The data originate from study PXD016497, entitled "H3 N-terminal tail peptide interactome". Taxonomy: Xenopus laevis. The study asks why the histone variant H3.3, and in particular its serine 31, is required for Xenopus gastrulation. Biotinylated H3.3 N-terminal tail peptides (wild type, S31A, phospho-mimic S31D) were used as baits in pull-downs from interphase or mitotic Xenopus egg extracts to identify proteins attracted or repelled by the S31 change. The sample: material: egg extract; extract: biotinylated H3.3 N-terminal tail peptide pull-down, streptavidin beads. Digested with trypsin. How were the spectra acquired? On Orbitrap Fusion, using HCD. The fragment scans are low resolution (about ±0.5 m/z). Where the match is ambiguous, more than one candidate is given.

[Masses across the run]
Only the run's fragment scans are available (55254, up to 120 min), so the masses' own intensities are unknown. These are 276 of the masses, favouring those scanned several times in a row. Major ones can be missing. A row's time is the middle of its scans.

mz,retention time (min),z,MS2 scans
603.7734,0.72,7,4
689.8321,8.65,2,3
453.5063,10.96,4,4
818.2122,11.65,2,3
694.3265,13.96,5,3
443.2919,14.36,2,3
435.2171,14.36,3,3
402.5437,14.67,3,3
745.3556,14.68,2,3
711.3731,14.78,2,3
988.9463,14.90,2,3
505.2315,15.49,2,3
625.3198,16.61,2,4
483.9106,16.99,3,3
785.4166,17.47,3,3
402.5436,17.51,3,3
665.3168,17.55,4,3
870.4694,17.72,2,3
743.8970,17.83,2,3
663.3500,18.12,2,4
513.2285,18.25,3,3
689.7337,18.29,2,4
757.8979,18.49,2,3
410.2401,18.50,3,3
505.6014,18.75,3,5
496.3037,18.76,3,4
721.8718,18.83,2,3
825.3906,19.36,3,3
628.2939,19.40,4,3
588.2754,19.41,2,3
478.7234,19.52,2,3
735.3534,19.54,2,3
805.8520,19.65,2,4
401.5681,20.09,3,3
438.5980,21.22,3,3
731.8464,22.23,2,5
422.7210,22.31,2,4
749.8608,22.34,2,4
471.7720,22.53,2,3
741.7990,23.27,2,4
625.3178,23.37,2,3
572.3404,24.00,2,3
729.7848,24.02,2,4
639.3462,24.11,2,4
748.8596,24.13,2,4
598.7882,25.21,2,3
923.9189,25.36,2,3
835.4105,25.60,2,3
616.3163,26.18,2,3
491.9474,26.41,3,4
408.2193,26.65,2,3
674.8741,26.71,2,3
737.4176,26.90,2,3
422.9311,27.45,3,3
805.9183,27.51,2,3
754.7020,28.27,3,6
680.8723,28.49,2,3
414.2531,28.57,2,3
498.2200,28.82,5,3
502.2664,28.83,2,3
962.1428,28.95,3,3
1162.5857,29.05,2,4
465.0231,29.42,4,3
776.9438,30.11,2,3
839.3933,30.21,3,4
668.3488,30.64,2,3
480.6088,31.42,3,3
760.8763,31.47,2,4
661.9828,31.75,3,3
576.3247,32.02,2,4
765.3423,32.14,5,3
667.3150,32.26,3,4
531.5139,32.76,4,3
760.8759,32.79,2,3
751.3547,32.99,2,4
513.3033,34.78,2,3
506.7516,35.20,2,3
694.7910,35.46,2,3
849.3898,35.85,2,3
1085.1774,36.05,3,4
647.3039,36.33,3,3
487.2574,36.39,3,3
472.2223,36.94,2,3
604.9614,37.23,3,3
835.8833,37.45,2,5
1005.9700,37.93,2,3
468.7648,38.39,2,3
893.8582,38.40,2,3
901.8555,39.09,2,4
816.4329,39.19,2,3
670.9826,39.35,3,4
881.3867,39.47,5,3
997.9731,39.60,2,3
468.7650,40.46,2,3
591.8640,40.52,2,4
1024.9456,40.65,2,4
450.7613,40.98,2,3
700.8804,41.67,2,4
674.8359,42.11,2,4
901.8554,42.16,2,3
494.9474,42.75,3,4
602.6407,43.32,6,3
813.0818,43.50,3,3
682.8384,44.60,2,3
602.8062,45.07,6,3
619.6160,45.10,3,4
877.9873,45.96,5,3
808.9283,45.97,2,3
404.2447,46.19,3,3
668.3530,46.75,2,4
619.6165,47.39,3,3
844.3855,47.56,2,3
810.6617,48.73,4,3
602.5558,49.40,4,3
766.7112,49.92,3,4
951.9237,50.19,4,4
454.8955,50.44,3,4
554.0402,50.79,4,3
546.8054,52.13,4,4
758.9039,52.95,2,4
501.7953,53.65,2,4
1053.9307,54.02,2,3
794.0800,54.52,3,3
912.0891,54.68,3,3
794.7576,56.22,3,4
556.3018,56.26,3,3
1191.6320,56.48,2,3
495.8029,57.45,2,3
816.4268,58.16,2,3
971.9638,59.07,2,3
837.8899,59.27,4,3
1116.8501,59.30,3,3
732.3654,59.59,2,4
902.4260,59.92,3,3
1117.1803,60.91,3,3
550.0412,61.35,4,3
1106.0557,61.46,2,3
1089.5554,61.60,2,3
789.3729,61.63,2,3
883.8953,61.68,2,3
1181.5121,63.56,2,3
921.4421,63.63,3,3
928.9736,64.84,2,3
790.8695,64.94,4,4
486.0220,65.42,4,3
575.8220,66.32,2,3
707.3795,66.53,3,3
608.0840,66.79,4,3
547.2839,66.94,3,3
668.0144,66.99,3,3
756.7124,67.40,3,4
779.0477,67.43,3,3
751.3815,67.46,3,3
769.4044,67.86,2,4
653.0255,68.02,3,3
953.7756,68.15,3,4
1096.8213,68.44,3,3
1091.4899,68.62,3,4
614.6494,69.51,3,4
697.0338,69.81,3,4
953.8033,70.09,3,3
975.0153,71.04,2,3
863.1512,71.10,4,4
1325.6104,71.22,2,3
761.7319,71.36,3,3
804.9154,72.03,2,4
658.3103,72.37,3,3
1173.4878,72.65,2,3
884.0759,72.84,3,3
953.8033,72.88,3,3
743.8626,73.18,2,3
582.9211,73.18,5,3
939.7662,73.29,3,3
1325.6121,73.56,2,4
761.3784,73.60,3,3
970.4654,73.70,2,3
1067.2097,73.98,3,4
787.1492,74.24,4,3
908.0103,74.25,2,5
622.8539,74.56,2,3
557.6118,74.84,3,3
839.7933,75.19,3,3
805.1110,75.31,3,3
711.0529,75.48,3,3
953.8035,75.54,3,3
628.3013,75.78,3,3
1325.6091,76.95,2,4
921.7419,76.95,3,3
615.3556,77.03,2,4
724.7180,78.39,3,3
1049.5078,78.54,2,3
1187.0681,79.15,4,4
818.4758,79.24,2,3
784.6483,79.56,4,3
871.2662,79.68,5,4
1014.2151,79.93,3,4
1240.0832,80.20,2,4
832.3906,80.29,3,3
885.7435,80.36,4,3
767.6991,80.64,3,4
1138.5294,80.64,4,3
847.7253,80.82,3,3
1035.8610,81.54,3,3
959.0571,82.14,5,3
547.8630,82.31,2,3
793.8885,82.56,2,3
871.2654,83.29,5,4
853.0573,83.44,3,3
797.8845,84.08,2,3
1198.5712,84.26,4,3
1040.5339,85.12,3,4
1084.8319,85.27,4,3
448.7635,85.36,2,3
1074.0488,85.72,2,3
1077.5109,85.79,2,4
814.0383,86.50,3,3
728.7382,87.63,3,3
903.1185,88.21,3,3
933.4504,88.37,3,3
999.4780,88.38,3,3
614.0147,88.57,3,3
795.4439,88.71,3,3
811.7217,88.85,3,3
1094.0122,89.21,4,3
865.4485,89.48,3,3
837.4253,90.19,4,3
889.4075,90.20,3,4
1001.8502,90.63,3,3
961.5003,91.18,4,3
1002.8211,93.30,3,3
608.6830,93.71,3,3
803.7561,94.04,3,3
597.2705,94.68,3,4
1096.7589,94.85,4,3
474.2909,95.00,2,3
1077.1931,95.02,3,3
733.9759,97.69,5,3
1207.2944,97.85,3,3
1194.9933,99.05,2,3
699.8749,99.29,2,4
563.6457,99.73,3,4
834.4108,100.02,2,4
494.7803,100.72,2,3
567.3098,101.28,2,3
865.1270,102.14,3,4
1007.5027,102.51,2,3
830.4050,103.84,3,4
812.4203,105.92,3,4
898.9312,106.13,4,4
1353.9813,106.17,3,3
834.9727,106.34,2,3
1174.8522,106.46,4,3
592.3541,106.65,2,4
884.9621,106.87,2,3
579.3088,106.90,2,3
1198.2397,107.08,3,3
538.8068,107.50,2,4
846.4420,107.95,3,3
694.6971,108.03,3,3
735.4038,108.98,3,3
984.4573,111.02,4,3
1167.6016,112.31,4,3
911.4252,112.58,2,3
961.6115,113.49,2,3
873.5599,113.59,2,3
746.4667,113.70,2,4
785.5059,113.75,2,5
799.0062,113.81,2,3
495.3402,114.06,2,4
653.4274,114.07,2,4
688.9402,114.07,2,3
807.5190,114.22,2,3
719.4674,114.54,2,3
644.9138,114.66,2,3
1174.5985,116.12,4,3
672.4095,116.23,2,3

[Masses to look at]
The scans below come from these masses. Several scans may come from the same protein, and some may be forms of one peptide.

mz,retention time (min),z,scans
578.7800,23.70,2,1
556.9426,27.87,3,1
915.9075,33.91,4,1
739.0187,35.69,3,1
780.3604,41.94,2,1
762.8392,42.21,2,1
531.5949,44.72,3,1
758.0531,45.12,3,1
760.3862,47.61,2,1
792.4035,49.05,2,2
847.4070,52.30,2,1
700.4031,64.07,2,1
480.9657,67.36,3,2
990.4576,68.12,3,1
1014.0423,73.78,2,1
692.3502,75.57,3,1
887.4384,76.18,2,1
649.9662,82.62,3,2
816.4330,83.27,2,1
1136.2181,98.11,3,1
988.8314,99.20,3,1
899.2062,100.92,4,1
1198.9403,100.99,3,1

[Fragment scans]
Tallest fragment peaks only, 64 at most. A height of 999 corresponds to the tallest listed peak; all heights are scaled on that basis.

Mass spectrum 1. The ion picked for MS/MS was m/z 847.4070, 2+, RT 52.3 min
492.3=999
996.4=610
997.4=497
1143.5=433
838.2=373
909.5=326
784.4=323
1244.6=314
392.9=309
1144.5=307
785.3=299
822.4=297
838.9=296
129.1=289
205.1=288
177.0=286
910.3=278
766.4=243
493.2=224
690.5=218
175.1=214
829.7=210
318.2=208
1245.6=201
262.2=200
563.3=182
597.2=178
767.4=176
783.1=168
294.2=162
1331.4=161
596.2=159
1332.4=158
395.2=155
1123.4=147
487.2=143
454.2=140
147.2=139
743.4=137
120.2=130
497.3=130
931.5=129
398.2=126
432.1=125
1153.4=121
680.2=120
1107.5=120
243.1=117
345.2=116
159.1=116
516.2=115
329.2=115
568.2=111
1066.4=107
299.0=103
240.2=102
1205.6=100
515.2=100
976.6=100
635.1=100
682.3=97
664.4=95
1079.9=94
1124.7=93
First choice: GFGTSTFSSGTTAPTFK (very high)
Peaks accounted for:
147.2  y1
294.2  y2
395.2  y3
492.3  y4
563.3  y5
664.4  y6
822.4  y8
909.5  y9
996.4  y10
1143.5  y11
1244.6  y12
205.1  b2
262.2  b3
129.1  y1-18
345.2  b4-18
432.1  b5-18
680.2  b7-18
177.0  a2
838.2  precursor-18^2+
120.2  imm F
493.2  y4 iso1
1144.5  y11 iso1
1245.6  y12 iso1

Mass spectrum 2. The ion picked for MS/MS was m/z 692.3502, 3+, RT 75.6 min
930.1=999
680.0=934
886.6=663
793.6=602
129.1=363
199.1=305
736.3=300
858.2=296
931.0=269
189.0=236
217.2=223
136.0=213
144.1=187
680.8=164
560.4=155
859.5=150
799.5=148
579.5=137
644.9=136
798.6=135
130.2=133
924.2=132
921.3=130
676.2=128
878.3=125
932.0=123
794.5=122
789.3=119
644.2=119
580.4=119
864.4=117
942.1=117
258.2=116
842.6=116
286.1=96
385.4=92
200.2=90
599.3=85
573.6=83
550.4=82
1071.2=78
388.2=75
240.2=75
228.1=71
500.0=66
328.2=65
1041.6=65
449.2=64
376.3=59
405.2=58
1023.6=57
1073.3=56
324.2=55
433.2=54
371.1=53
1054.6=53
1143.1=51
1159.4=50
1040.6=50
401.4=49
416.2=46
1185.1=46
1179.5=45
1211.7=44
First choice: DTSGENIAESLVAEGLASRR (very high)
Peaks accounted for:
859.5  y8
680.0  y13^2+
736.3  y14^2+
793.6  y15^2+
858.2  y16^2+
886.6  y17^2+
930.1  y18^2+
217.2  b2
401.4  y3-17
1054.6  y10-17
199.1  b2-18
286.1  b3-18
550.4  b11-18^2+
942.1  b19-18^2+
189.0  a2
644.2  b13^2+ or y12^2+

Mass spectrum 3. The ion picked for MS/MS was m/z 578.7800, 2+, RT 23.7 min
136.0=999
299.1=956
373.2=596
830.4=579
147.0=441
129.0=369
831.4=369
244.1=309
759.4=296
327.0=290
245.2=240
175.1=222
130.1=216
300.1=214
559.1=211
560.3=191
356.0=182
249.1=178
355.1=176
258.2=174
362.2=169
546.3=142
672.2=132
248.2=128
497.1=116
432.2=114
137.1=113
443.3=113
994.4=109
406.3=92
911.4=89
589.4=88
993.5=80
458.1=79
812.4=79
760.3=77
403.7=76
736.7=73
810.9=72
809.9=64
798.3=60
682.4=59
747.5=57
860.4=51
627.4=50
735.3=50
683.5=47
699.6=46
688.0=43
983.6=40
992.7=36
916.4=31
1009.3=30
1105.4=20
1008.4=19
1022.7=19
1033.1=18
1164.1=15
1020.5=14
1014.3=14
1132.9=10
First choice: YYASIGEPEK (very high)
Peaks accounted for:
147.0  y1
373.2  y3
559.1  y5
672.2  y6
759.4  y7
830.4  y8
993.5  y9
497.1  y9^2+
327.0  b2
129.0  y1-18
258.2  y2-18
355.1  y3-18
812.4  y8-18
299.1  a2
760.3  y7 iso1
831.4  y8 iso1

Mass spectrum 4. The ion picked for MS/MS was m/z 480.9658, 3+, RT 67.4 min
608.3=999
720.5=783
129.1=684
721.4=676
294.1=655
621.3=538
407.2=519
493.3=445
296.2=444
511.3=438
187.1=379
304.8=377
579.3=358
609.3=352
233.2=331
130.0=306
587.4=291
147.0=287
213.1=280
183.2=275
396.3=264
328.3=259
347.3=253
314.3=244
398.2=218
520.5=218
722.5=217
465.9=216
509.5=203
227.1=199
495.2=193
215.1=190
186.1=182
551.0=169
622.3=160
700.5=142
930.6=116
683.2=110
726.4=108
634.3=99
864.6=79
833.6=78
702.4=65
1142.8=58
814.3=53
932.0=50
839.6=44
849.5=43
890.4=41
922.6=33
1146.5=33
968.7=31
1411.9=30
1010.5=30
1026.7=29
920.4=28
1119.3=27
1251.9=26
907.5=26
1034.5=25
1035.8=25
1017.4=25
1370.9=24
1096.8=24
First choice: LGKPDPIVTIIFK (very high)
Peaks accounted for:
147.0  y1
294.1  y2
407.2  y3
520.5  y4
621.3  y5
720.5  y6
833.6  y7
930.6  y8
465.9  y8^2+
1142.8  y10
396.3  b4
511.3  b5
608.3  b6
304.8  b6^2+
1034.5  b10
129.1  y1-18
702.4  y6-18
493.3  b5-18
609.3  b6 iso1
622.3  y5 iso1

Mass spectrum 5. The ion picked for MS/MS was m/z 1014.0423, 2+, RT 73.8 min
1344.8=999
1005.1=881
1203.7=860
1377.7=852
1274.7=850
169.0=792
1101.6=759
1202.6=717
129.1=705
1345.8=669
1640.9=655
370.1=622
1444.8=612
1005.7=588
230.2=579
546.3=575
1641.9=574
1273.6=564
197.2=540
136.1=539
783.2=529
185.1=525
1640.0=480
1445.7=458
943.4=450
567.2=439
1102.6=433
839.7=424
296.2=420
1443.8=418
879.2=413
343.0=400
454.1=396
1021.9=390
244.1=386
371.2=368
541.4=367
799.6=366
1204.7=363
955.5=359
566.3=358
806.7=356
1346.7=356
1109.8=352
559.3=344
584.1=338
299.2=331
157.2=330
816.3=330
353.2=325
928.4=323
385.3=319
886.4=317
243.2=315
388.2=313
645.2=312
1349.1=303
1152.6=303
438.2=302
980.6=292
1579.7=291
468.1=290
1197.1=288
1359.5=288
First choice: QTSAPVVAATSAANLVEQAAK (very high)
Peaks accounted for:
546.3  y5
645.2  y6
943.4  y9
1101.6  y11
1202.6  y12
1273.6  y13
1344.8  y14
1443.8  y15
1640.0  y17
230.2  b2
388.2  b4
129.1  y1-18
299.2  b3-18
370.1  b4-18
468.1  b5-17
566.3  b6-18
567.2  b6-17
1005.1  precursor-18^2+
1102.6  y11 iso1
1345.8  y14 iso1

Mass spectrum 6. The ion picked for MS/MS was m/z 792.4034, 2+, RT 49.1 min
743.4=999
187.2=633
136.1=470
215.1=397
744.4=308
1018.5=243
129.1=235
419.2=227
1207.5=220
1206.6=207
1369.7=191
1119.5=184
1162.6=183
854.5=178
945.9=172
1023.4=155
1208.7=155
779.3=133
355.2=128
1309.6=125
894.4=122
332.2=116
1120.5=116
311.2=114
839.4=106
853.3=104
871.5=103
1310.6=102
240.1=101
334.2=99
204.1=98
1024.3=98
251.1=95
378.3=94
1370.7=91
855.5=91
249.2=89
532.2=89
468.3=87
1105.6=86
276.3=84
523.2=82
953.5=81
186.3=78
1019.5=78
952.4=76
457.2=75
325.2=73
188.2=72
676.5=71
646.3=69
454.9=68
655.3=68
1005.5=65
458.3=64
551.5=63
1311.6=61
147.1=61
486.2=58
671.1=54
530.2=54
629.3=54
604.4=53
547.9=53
First choice: TLYSTFQPNISQGK (very high)
Peaks accounted for:
147.1  y1
204.1  y2
332.2  y3
419.2  y4
532.2  y5
646.3  y6
743.4  y7
871.5  y8
1018.5  y9
1119.5  y10
1206.6  y11
1369.7  y12
215.1  b2
378.3  b3
129.1  y1-18
629.3  y6-17
854.5  y8-17
676.5  y12-18^2+
187.2  a2
136.1  imm Y
744.4  y7 iso1
855.5  y8-17 iso1
1019.5  y9 iso1
1120.5  y10 iso1
1370.7  y12 iso1

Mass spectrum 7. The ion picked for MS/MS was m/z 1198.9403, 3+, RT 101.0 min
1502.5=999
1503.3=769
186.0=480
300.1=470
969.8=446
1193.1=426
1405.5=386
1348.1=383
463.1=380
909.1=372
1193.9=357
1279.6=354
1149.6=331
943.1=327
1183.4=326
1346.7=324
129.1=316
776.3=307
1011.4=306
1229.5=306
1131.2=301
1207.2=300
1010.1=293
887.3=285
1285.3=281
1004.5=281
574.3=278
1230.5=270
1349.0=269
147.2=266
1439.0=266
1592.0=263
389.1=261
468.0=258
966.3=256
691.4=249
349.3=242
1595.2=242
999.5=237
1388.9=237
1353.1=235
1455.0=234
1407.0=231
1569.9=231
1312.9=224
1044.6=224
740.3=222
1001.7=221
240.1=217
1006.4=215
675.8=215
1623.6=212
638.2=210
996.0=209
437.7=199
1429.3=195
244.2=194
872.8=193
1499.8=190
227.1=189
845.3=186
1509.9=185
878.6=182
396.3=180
First choice: NANYKPVLVTEITDELHFYVQDVETGTQLEK picked at isotope +1 (very high)
Peaks accounted for:
147.2  y1
776.3  y7
1004.5  y9
1346.7  y12
1183.4  y20^2+
1348.1  y23^2+
1502.5  y26^2+
1044.6  y27^3+
186.0  b2
300.1  b3
463.1  b4
999.5  b9
129.1  y1-18
574.3  b5-17
389.1  y3 or y7^2+
969.8  b17^2+ or y25^3+

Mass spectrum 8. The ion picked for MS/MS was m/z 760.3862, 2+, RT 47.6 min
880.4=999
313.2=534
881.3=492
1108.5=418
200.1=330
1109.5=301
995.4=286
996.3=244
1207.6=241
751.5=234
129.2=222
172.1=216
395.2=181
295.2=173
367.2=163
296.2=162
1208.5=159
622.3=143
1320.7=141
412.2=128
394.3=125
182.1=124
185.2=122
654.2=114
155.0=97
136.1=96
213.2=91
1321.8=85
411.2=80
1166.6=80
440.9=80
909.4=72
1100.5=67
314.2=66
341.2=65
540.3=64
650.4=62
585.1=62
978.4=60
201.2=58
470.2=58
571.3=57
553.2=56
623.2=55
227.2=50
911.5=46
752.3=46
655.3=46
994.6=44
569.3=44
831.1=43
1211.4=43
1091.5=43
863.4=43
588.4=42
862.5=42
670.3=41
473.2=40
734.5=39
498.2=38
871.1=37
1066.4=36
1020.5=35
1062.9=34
First choice: QALVLDPENETYK (very high)
Peaks accounted for:
411.2  y3
540.3  y4
654.2  y5
880.4  y7
440.9  y7^2+
995.4  y8
498.2  y8^2+
1108.5  y9
1207.6  y10
1320.7  y11
200.1  b2
313.2  b3
412.2  b4
129.2  y1-18
862.5  y7-18
863.4  y7-17
978.4  y8-17
182.1  b2-18
295.2  b3-18
394.3  b4-18
395.2  b4-17
622.3  b6-18
172.1  a2
751.5  precursor-18^2+
136.1  imm Y
623.2  b6-18 iso1
655.3  y5 iso1
881.3  y7 iso1
1208.5  y10 iso1
1321.8  y11 iso1

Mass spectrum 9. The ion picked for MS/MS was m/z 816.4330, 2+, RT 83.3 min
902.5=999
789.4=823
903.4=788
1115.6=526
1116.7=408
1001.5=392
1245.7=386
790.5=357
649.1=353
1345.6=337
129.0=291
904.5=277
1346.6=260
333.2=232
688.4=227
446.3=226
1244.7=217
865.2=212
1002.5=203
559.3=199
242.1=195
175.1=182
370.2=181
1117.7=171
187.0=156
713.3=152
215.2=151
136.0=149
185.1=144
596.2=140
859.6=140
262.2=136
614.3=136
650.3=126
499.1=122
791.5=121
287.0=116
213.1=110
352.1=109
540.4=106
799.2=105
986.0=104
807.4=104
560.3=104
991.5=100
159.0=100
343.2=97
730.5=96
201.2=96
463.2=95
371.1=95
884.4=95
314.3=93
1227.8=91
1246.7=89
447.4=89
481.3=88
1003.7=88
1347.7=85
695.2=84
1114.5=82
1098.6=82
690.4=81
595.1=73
First choice: GAGTTENVLTEILASR (very high)
Peaks accounted for:
175.1  y1
262.2  y2
333.2  y3
446.3  y4
559.3  y5
688.4  y6
789.4  y7
902.5  y8
1001.5  y9
1115.6  y10
1244.7  y11
1345.6  y12
129.0  b2
287.0  b4
1098.6  y10-17
370.2  b5-18
499.1  b6-18
614.3  b7-17
713.3  b8-17
807.4  precursor-18^2+
447.4  y4 iso1
790.5  y7 iso1
1002.5  y9 iso1
1116.7  y10 iso1
1346.6  y12 iso1

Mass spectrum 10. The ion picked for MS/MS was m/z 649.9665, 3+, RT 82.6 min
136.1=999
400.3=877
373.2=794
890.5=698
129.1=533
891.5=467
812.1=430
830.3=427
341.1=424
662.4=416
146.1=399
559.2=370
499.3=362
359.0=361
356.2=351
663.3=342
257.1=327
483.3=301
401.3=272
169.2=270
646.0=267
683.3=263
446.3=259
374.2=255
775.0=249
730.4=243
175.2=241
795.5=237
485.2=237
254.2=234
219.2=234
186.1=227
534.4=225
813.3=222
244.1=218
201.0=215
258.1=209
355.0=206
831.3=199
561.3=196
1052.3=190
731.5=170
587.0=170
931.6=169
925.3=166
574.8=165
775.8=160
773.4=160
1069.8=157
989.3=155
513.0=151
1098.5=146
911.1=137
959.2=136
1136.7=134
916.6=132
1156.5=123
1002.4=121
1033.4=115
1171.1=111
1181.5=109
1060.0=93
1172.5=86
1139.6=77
First choice: unknown

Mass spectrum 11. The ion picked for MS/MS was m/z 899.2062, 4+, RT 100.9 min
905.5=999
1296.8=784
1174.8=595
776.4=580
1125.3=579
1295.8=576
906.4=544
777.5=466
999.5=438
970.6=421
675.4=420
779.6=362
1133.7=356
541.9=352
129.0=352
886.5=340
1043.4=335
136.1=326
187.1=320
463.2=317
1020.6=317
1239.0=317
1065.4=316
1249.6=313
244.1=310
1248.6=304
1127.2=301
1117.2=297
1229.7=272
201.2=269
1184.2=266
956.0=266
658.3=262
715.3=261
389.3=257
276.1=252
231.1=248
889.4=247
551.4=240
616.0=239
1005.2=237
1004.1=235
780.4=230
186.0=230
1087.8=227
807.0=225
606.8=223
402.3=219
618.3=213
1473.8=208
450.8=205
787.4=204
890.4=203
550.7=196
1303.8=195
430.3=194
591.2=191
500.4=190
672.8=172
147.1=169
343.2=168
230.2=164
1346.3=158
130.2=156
First choice: NANYKPVLVTEITDELHFYVQDVETGTQLEK (very high)
Peaks accounted for:
147.1  y1
276.1  y2
389.3  y3
618.3  y5
675.4  y6
776.4  y7
905.5  y8
186.0  b2
463.2  b4
591.2  b5
787.4  b7
450.8  b8^2+
999.5  b9
500.4  b9^2+
550.7  b10^2+
1229.7  b11
1043.4  b18^2+
1295.8  b22^2+
129.0  y1-18
658.3  y6-17
136.1  imm Y
906.4  y8 iso1

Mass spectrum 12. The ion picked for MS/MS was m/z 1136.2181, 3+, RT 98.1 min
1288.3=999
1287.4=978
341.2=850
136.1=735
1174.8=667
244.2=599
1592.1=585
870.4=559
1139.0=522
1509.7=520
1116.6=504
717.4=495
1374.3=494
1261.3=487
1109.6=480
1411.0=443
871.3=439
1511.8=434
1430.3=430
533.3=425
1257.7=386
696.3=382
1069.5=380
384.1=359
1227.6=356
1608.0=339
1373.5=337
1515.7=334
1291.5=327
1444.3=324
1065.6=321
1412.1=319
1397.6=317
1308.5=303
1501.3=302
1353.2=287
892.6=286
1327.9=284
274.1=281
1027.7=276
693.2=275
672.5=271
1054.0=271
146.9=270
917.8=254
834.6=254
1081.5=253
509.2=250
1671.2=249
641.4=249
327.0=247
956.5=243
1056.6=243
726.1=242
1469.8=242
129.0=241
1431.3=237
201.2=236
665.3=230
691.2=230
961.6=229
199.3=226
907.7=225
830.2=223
First choice: GYYYNGDPSGLPTRLTLEFSAFDVNTPTPGR picked at isotope +1 (high)
Peaks accounted for:
956.5  y9
1174.8  y11
1287.4  y24^2+
1373.5  y26^2+
1430.3  y27^2+
1511.8  y28^2+
384.1  b3
274.1  b4^2+
693.2  b13^2+
1116.6  b20^2+
509.2  y5-18 or b9^2+
136.1  imm Y

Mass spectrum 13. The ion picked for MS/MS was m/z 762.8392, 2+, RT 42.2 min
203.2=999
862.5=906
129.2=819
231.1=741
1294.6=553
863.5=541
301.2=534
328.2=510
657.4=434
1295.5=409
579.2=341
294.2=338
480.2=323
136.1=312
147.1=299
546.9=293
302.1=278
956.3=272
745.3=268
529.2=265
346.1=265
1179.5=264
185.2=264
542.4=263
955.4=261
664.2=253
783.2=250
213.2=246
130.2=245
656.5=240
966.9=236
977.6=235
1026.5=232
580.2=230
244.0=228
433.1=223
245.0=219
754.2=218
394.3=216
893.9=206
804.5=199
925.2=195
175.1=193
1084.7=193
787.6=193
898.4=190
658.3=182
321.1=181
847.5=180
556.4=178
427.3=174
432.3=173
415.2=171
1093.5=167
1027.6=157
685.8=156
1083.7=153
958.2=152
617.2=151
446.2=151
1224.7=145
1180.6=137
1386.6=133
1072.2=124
First choice: TEDSDDPSVVGEFK (very high)
Peaks accounted for:
147.1  y1
294.2  y2
480.2  y4
579.2  y5
862.5  y8
977.6  y9
546.9  y10^2+
1179.5  y11
1294.6  y12
231.1  b2
346.1  b3
433.1  b4
129.2  y1-18
328.2  b3-18
415.2  b4-18
203.2  a2
863.5  y8 iso1
1180.6  y11 iso1
1295.5  y12 iso1

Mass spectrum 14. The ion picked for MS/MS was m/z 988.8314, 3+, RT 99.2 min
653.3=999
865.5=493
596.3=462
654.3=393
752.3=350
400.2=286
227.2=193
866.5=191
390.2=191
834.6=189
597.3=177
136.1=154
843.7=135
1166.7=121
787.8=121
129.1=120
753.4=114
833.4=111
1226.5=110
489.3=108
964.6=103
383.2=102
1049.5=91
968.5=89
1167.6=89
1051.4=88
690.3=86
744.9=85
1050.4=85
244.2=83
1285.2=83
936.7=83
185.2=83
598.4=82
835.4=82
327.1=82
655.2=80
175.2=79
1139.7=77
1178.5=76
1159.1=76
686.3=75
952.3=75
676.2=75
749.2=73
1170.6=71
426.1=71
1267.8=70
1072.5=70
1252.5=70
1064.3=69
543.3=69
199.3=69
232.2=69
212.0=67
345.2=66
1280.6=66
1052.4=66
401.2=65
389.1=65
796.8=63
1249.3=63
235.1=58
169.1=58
First choice: IIYVGSAESEEYDQTLDSVLVGPVPAGR (very high)
Peaks accounted for:
175.2  y1
232.2  y2
400.2  y4
596.3  y6
653.3  y7
327.1  y7^2+
752.3  y8
865.5  y9
964.6  y10
227.2  b2
390.2  b3
489.3  b4
833.4  b8
1049.5  b10
1178.5  b11
843.7  b15^2+
383.2  y4-17
686.3  b7-18
834.6  b15-18^2+
199.3  a2
1166.7  y12 or y22^2+
136.1  imm Y
401.2  y4 iso1
597.3  y6 iso1
654.3  y7 iso1
753.4  y8 iso1
866.5  y9 iso1

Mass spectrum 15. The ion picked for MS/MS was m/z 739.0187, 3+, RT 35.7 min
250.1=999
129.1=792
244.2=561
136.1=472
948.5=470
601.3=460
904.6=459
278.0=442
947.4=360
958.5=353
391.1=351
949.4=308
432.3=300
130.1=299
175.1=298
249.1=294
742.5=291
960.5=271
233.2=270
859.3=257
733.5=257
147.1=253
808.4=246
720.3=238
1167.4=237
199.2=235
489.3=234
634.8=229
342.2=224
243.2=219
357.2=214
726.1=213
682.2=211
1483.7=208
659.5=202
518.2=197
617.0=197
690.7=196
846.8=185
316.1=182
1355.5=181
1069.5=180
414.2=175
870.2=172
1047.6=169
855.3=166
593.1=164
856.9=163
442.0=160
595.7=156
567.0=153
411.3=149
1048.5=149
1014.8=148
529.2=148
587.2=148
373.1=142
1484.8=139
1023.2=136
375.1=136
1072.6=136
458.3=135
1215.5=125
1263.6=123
First choice: NYIQNVQSTSQSHSFSYPK (very high)
Peaks accounted for:
147.1  y1
244.2  y2
1167.4  y10
634.8  y11^2+
1355.5  y12
1483.7  y13
742.5  y13^2+
278.0  b2
391.1  b3
947.4  b8
1263.6  b11
904.6  b16^2+
129.1  y1-18
960.5  y17-18^2+
373.1  b3-18
250.1  a2
136.1  imm Y
1484.8  y13 iso1

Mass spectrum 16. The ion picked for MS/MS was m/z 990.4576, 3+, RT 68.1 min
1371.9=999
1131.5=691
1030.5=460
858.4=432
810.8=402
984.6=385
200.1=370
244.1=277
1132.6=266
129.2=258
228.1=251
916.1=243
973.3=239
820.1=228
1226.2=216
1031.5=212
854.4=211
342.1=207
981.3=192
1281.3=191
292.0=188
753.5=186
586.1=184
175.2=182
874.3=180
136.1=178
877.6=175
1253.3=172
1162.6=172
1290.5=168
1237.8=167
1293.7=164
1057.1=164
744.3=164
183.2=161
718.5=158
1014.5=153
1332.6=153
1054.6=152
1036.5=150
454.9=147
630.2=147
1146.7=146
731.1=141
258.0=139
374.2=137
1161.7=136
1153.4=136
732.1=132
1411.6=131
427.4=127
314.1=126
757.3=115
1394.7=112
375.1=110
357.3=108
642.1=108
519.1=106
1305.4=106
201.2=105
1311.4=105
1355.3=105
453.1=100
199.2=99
First choice: QVYQQEYGRELEDSITGDTSGYFQR (very high)
Peaks accounted for:
175.2  y1
757.3  y6
858.4  y7
973.3  y8
1030.5  y9
1131.5  y10
1226.2  y21^2+
1290.5  y22^2+
1371.9  y23^2+
228.1  b2
519.1  b4
1394.7  b11
820.1  b13^2+
374.2  b3-17
630.2  b5-17
753.5  b12-18^2+
810.8  b13-18^2+
200.1  a2
854.4  b14-18^2+ or y22-18^3+
984.6  precursor-18^3+
136.1  imm Y
1031.5  y9 iso1
1132.6  y10 iso1

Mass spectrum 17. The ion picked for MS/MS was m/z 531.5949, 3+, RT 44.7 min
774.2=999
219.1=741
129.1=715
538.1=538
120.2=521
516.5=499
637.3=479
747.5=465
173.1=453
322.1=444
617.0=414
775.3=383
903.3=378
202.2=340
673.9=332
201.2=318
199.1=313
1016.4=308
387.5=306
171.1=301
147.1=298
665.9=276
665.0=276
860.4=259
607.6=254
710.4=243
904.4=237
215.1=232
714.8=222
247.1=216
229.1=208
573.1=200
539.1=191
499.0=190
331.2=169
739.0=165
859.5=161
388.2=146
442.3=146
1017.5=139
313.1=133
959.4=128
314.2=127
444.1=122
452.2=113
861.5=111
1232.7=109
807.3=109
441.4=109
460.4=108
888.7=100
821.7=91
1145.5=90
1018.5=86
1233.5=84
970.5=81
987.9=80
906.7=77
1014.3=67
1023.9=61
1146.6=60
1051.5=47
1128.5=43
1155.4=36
First choice: VFNSELEHVSEFR (very high)
Peaks accounted for:
322.1  y2
538.1  y4
637.3  y5
774.2  y6
387.5  y6^2+
903.3  y7
452.2  y7^2+
1016.4  y8
1145.5  y9
573.1  y9^2+
617.0  y10^2+
673.9  y11^2+
747.5  y12^2+
247.1  b2
1128.5  y9-17
229.1  b2-18
219.1  a2
120.2  imm F
539.1  y4 iso1
775.3  y6 iso1
904.4  y7 iso1
1017.5  y8 iso1
1146.6  y9 iso1

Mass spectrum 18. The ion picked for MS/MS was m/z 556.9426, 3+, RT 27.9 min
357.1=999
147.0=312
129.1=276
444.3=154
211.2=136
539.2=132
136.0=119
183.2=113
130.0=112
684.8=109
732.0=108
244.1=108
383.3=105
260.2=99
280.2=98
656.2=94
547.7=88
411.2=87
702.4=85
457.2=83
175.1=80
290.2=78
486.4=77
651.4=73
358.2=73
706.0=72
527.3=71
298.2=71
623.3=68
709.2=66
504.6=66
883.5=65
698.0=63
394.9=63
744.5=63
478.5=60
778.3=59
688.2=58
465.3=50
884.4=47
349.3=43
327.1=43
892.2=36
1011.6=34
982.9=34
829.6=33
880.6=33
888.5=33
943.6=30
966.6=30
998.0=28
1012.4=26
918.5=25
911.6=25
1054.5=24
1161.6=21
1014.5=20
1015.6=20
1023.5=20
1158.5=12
First choice: unknown

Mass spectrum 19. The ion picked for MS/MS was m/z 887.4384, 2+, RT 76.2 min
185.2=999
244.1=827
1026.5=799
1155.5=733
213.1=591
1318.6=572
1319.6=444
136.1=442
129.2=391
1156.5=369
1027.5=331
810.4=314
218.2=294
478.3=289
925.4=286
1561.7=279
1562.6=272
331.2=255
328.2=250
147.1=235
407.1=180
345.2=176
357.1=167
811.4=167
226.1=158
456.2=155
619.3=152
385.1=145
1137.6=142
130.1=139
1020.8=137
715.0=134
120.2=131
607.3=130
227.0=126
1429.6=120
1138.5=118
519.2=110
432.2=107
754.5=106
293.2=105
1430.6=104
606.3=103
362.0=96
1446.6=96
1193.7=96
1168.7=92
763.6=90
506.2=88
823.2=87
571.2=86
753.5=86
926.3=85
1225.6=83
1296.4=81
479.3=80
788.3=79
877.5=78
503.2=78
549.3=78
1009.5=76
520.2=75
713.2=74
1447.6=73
First choice: VIDQYETDGFQFLAK (very high)
Peaks accounted for:
147.1  y1
218.2  y2
331.2  y3
478.3  y4
606.3  y5
753.5  y6
810.4  y7
925.4  y8
1026.5  y9
1155.5  y10
1318.6  y11
1446.6  y12
1561.7  y13
213.1  b2
328.2  b3
456.2  b4
619.3  b5
1296.4  b11
129.2  y1-18
1009.5  y9-17
1137.6  y10-18
1429.6  y12-17
185.2  a2
120.2  imm F
136.1  imm Y
479.3  y4 iso1
811.4  y7 iso1
926.3  y8 iso1
1027.5  y9 iso1
1156.5  y10 iso1
1319.6  y11 iso1
1430.6  y12-17 iso1
1447.6  y12 iso1
1562.6  y13 iso1

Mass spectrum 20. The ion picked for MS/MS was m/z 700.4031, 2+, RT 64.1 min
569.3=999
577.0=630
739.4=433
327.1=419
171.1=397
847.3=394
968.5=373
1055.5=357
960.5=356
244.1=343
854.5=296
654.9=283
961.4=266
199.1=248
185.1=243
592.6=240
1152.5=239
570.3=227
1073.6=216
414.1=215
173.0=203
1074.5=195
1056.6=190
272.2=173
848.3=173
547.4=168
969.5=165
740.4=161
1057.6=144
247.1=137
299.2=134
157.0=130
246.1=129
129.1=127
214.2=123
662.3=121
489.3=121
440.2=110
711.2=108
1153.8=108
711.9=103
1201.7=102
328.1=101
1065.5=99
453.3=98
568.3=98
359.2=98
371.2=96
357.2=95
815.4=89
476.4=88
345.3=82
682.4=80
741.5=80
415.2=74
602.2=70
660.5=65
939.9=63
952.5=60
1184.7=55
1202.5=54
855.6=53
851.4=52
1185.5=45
First choice: VVQILNADAMVVK (very high)
Peaks accounted for:
246.1  y2
345.3  y3
547.4  y5
662.3  y6
847.3  y8
960.5  y9
1073.6  y10
1201.7  y11
199.1  b2
327.1  b3
440.2  b4
1055.5  b10
129.1  y1-18
1184.7  y11-17
171.1  a2
299.2  a3
848.3  y8 iso1
961.4  y9 iso1
1185.5  y11-17 iso1
1202.5  y11 iso1

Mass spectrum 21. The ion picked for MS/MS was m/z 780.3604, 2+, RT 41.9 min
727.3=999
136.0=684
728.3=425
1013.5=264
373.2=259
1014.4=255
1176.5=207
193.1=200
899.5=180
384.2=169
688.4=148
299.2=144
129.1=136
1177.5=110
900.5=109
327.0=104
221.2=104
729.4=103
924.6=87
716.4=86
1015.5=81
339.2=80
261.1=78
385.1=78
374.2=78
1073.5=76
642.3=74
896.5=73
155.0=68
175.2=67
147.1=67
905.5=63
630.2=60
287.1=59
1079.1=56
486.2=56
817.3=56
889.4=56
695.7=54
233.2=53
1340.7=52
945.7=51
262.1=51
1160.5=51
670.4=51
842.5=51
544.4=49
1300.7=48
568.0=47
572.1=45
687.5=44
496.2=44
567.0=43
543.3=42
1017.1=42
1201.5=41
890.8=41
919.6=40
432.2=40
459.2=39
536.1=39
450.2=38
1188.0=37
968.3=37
First choice: GYYYNGDPSGLPTR (very high)
Peaks accounted for:
175.2  y1
373.2  y3
486.2  y4
543.3  y5
630.2  y6
727.3  y7
842.5  y8
899.5  y9
1013.5  y10
1176.5  y11
670.4  y12^2+
221.2  b2
384.2  b3
193.1  a2
136.0  imm Y
374.2  y3 iso1
728.3  y7 iso1
900.5  y9 iso1
1177.5  y11 iso1

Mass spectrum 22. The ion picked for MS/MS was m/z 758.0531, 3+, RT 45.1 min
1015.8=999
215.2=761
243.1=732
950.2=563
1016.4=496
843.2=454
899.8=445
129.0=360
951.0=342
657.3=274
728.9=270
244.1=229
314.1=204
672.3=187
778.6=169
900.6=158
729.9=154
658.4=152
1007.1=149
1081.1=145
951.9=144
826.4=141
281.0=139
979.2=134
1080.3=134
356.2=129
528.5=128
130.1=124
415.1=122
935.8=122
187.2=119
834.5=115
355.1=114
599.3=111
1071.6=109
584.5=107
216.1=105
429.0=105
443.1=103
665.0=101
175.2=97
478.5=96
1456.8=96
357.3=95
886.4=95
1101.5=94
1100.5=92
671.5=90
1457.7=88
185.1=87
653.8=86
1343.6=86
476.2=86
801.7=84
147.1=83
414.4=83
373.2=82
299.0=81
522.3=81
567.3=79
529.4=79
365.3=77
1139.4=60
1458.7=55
First choice: IEMTLEVLNEKEADERPAGK (very high)
Peaks accounted for:
147.1  y1
528.5  y5
657.3  y6
1100.5  y10
1343.6  y12
672.3  y12^2+
1456.8  y13
728.9  y13^2+
778.6  y14^2+
899.8  y16^2+
950.2  y17^2+
1015.8  y18^2+
1080.3  y19^2+
243.1  b2
129.0  y1-18
355.1  y4-17
826.4  y8-17
356.2  b3-18
215.2  a2
843.2  y8 or y15^2+
658.4  y6 iso1
1457.7  y13 iso1

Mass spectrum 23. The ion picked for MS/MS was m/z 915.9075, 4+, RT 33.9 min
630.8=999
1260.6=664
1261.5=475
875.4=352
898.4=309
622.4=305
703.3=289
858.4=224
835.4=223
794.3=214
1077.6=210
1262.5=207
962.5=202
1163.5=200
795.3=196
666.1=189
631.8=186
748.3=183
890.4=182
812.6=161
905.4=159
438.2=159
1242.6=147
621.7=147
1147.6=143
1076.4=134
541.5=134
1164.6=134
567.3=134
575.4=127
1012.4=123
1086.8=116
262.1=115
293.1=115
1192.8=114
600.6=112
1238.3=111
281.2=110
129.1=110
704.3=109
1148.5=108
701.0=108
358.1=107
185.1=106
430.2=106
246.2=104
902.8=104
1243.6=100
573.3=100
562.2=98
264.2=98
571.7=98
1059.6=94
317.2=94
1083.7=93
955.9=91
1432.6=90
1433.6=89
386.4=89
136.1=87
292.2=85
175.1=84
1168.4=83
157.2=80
First choice: QYYENLSGGSSPNNPHNSPQSAAPSNSGDGSELAAR (very high)
Peaks accounted for:
175.1  y1
246.2  y2
317.2  y3
430.2  y4
703.3  y7
875.4  y9
962.5  y10
1076.4  y11
1163.5  y12
1260.6  y13
630.8  y13^2+
1238.3  y25^2+
902.8  y28^3+
292.2  b2
898.4  b7
1012.4  b9
1168.4  b11-18
1077.6  b20-18^2+
264.2  a2
438.2  y9^2+ or b3-17
858.4  y9-17 or y18^2+
136.1  imm Y
704.3  y7 iso1
1164.6  y12 iso1
1261.5  y13 iso1

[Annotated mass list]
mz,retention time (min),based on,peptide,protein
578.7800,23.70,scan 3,YYASIGEPEK,myof.L
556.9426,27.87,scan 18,unlabelled,-
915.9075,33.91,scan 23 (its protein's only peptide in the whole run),QYYENLSGGSSPNNPHNSPQSAAPSNSGDGSELAAR,eef1d.L (rests on one peptide)
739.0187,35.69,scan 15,NYIQNVQSTSQSHSFSYPK,nup153.S
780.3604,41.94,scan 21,GYYYNGDPSGLPTR,Ubiquitin-like modifier-activating enzyme ATG7 (A0A8J1MYJ6)
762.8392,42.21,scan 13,TEDSDDPSVVGEFK,myof.L
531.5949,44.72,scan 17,VFNSELEHVSEFR,myof.L
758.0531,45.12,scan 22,IEMTLEVLNEKEADERPAGK,myof.L
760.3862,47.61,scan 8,QALVLDPENETYK,sgta.S
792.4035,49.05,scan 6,TLYSTFQPNISQGK,myof.L
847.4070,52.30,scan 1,GFGTSTFSSGTTAPTFK,nup153.S
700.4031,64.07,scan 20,VVQILNADAMVVK,snd1.L
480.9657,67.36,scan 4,LGKPDPIVTIIFK,myof.L
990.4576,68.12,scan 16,QVYQQEYGRELEDSITGDTSGYFQR,a variant or close relative of Annexin (Q7ZY99)
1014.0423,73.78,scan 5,QTSAPVVAATSAANLVEQAAK,camk2g.L
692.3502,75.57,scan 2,DTSGENIAESLVAEGLASRR,snd1.L
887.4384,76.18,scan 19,VIDQYETDGFQFLAK,Ubiquitin-like modifier-activating enzyme ATG7 (A0A8J1MYJ6)
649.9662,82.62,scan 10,unlabelled,-
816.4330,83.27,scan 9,GAGTTENVLTEILASR,Annexin (Q7ZY99)
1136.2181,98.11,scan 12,GYYYNGDPSGLPTRLTLEFSAFDVNTPTPGR picked at isotope +1,Ubiquitin-like modifier-activating enzyme ATG7 (A0A8J1MYJ6)
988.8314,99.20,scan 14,IIYVGSAESEEYDQTLDSVLVGPVPAGR,asf1ab
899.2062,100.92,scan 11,NANYKPVLVTEITDELHFYVQDVETGTQLEK,a variant or close relative of snd1.L
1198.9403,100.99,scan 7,NANYKPVLVTEITDELHFYVQDVETGTQLEK picked at isotope +1,a variant or close relative of snd1.L

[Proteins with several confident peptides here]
- Scans 1 and 15: 2 peptides of Nuclear pore complex protein Nup153 (nup153.S, A0A1L8FSD4). These scans cover residues 415-433 and 932-948 of its 1585 residues.
- Scans 2, 7, 11 and 20: 3 peptides of Staphylococcal nuclease domain-containing protein (snd1.L, A0A8J0ULR2) or of its close relatives.
- Scans 3, 4, 6, 13, 17 and 22: 6 peptides of Myoferlin isoform X1 (myof.L, A0A8J0T9Y7). These scans cover residues 17-29, 1487-1496, 1510-1522, 1538-1551, 1776-1789 and 1991-2010 of its 2086 residues.
- Scans 9 and 16: 2 peptides of Annexin (LOC398472, Q7ZY99) or of its close relatives.
- Scans 12, 19 and 21: 3 peptides of Ubiquitin-like modifier-activating enzyme ATG7 (LOC108704011, A0A8J1MYJ6). These scans cover residues 56-86 and 655-669 of its 705 residues.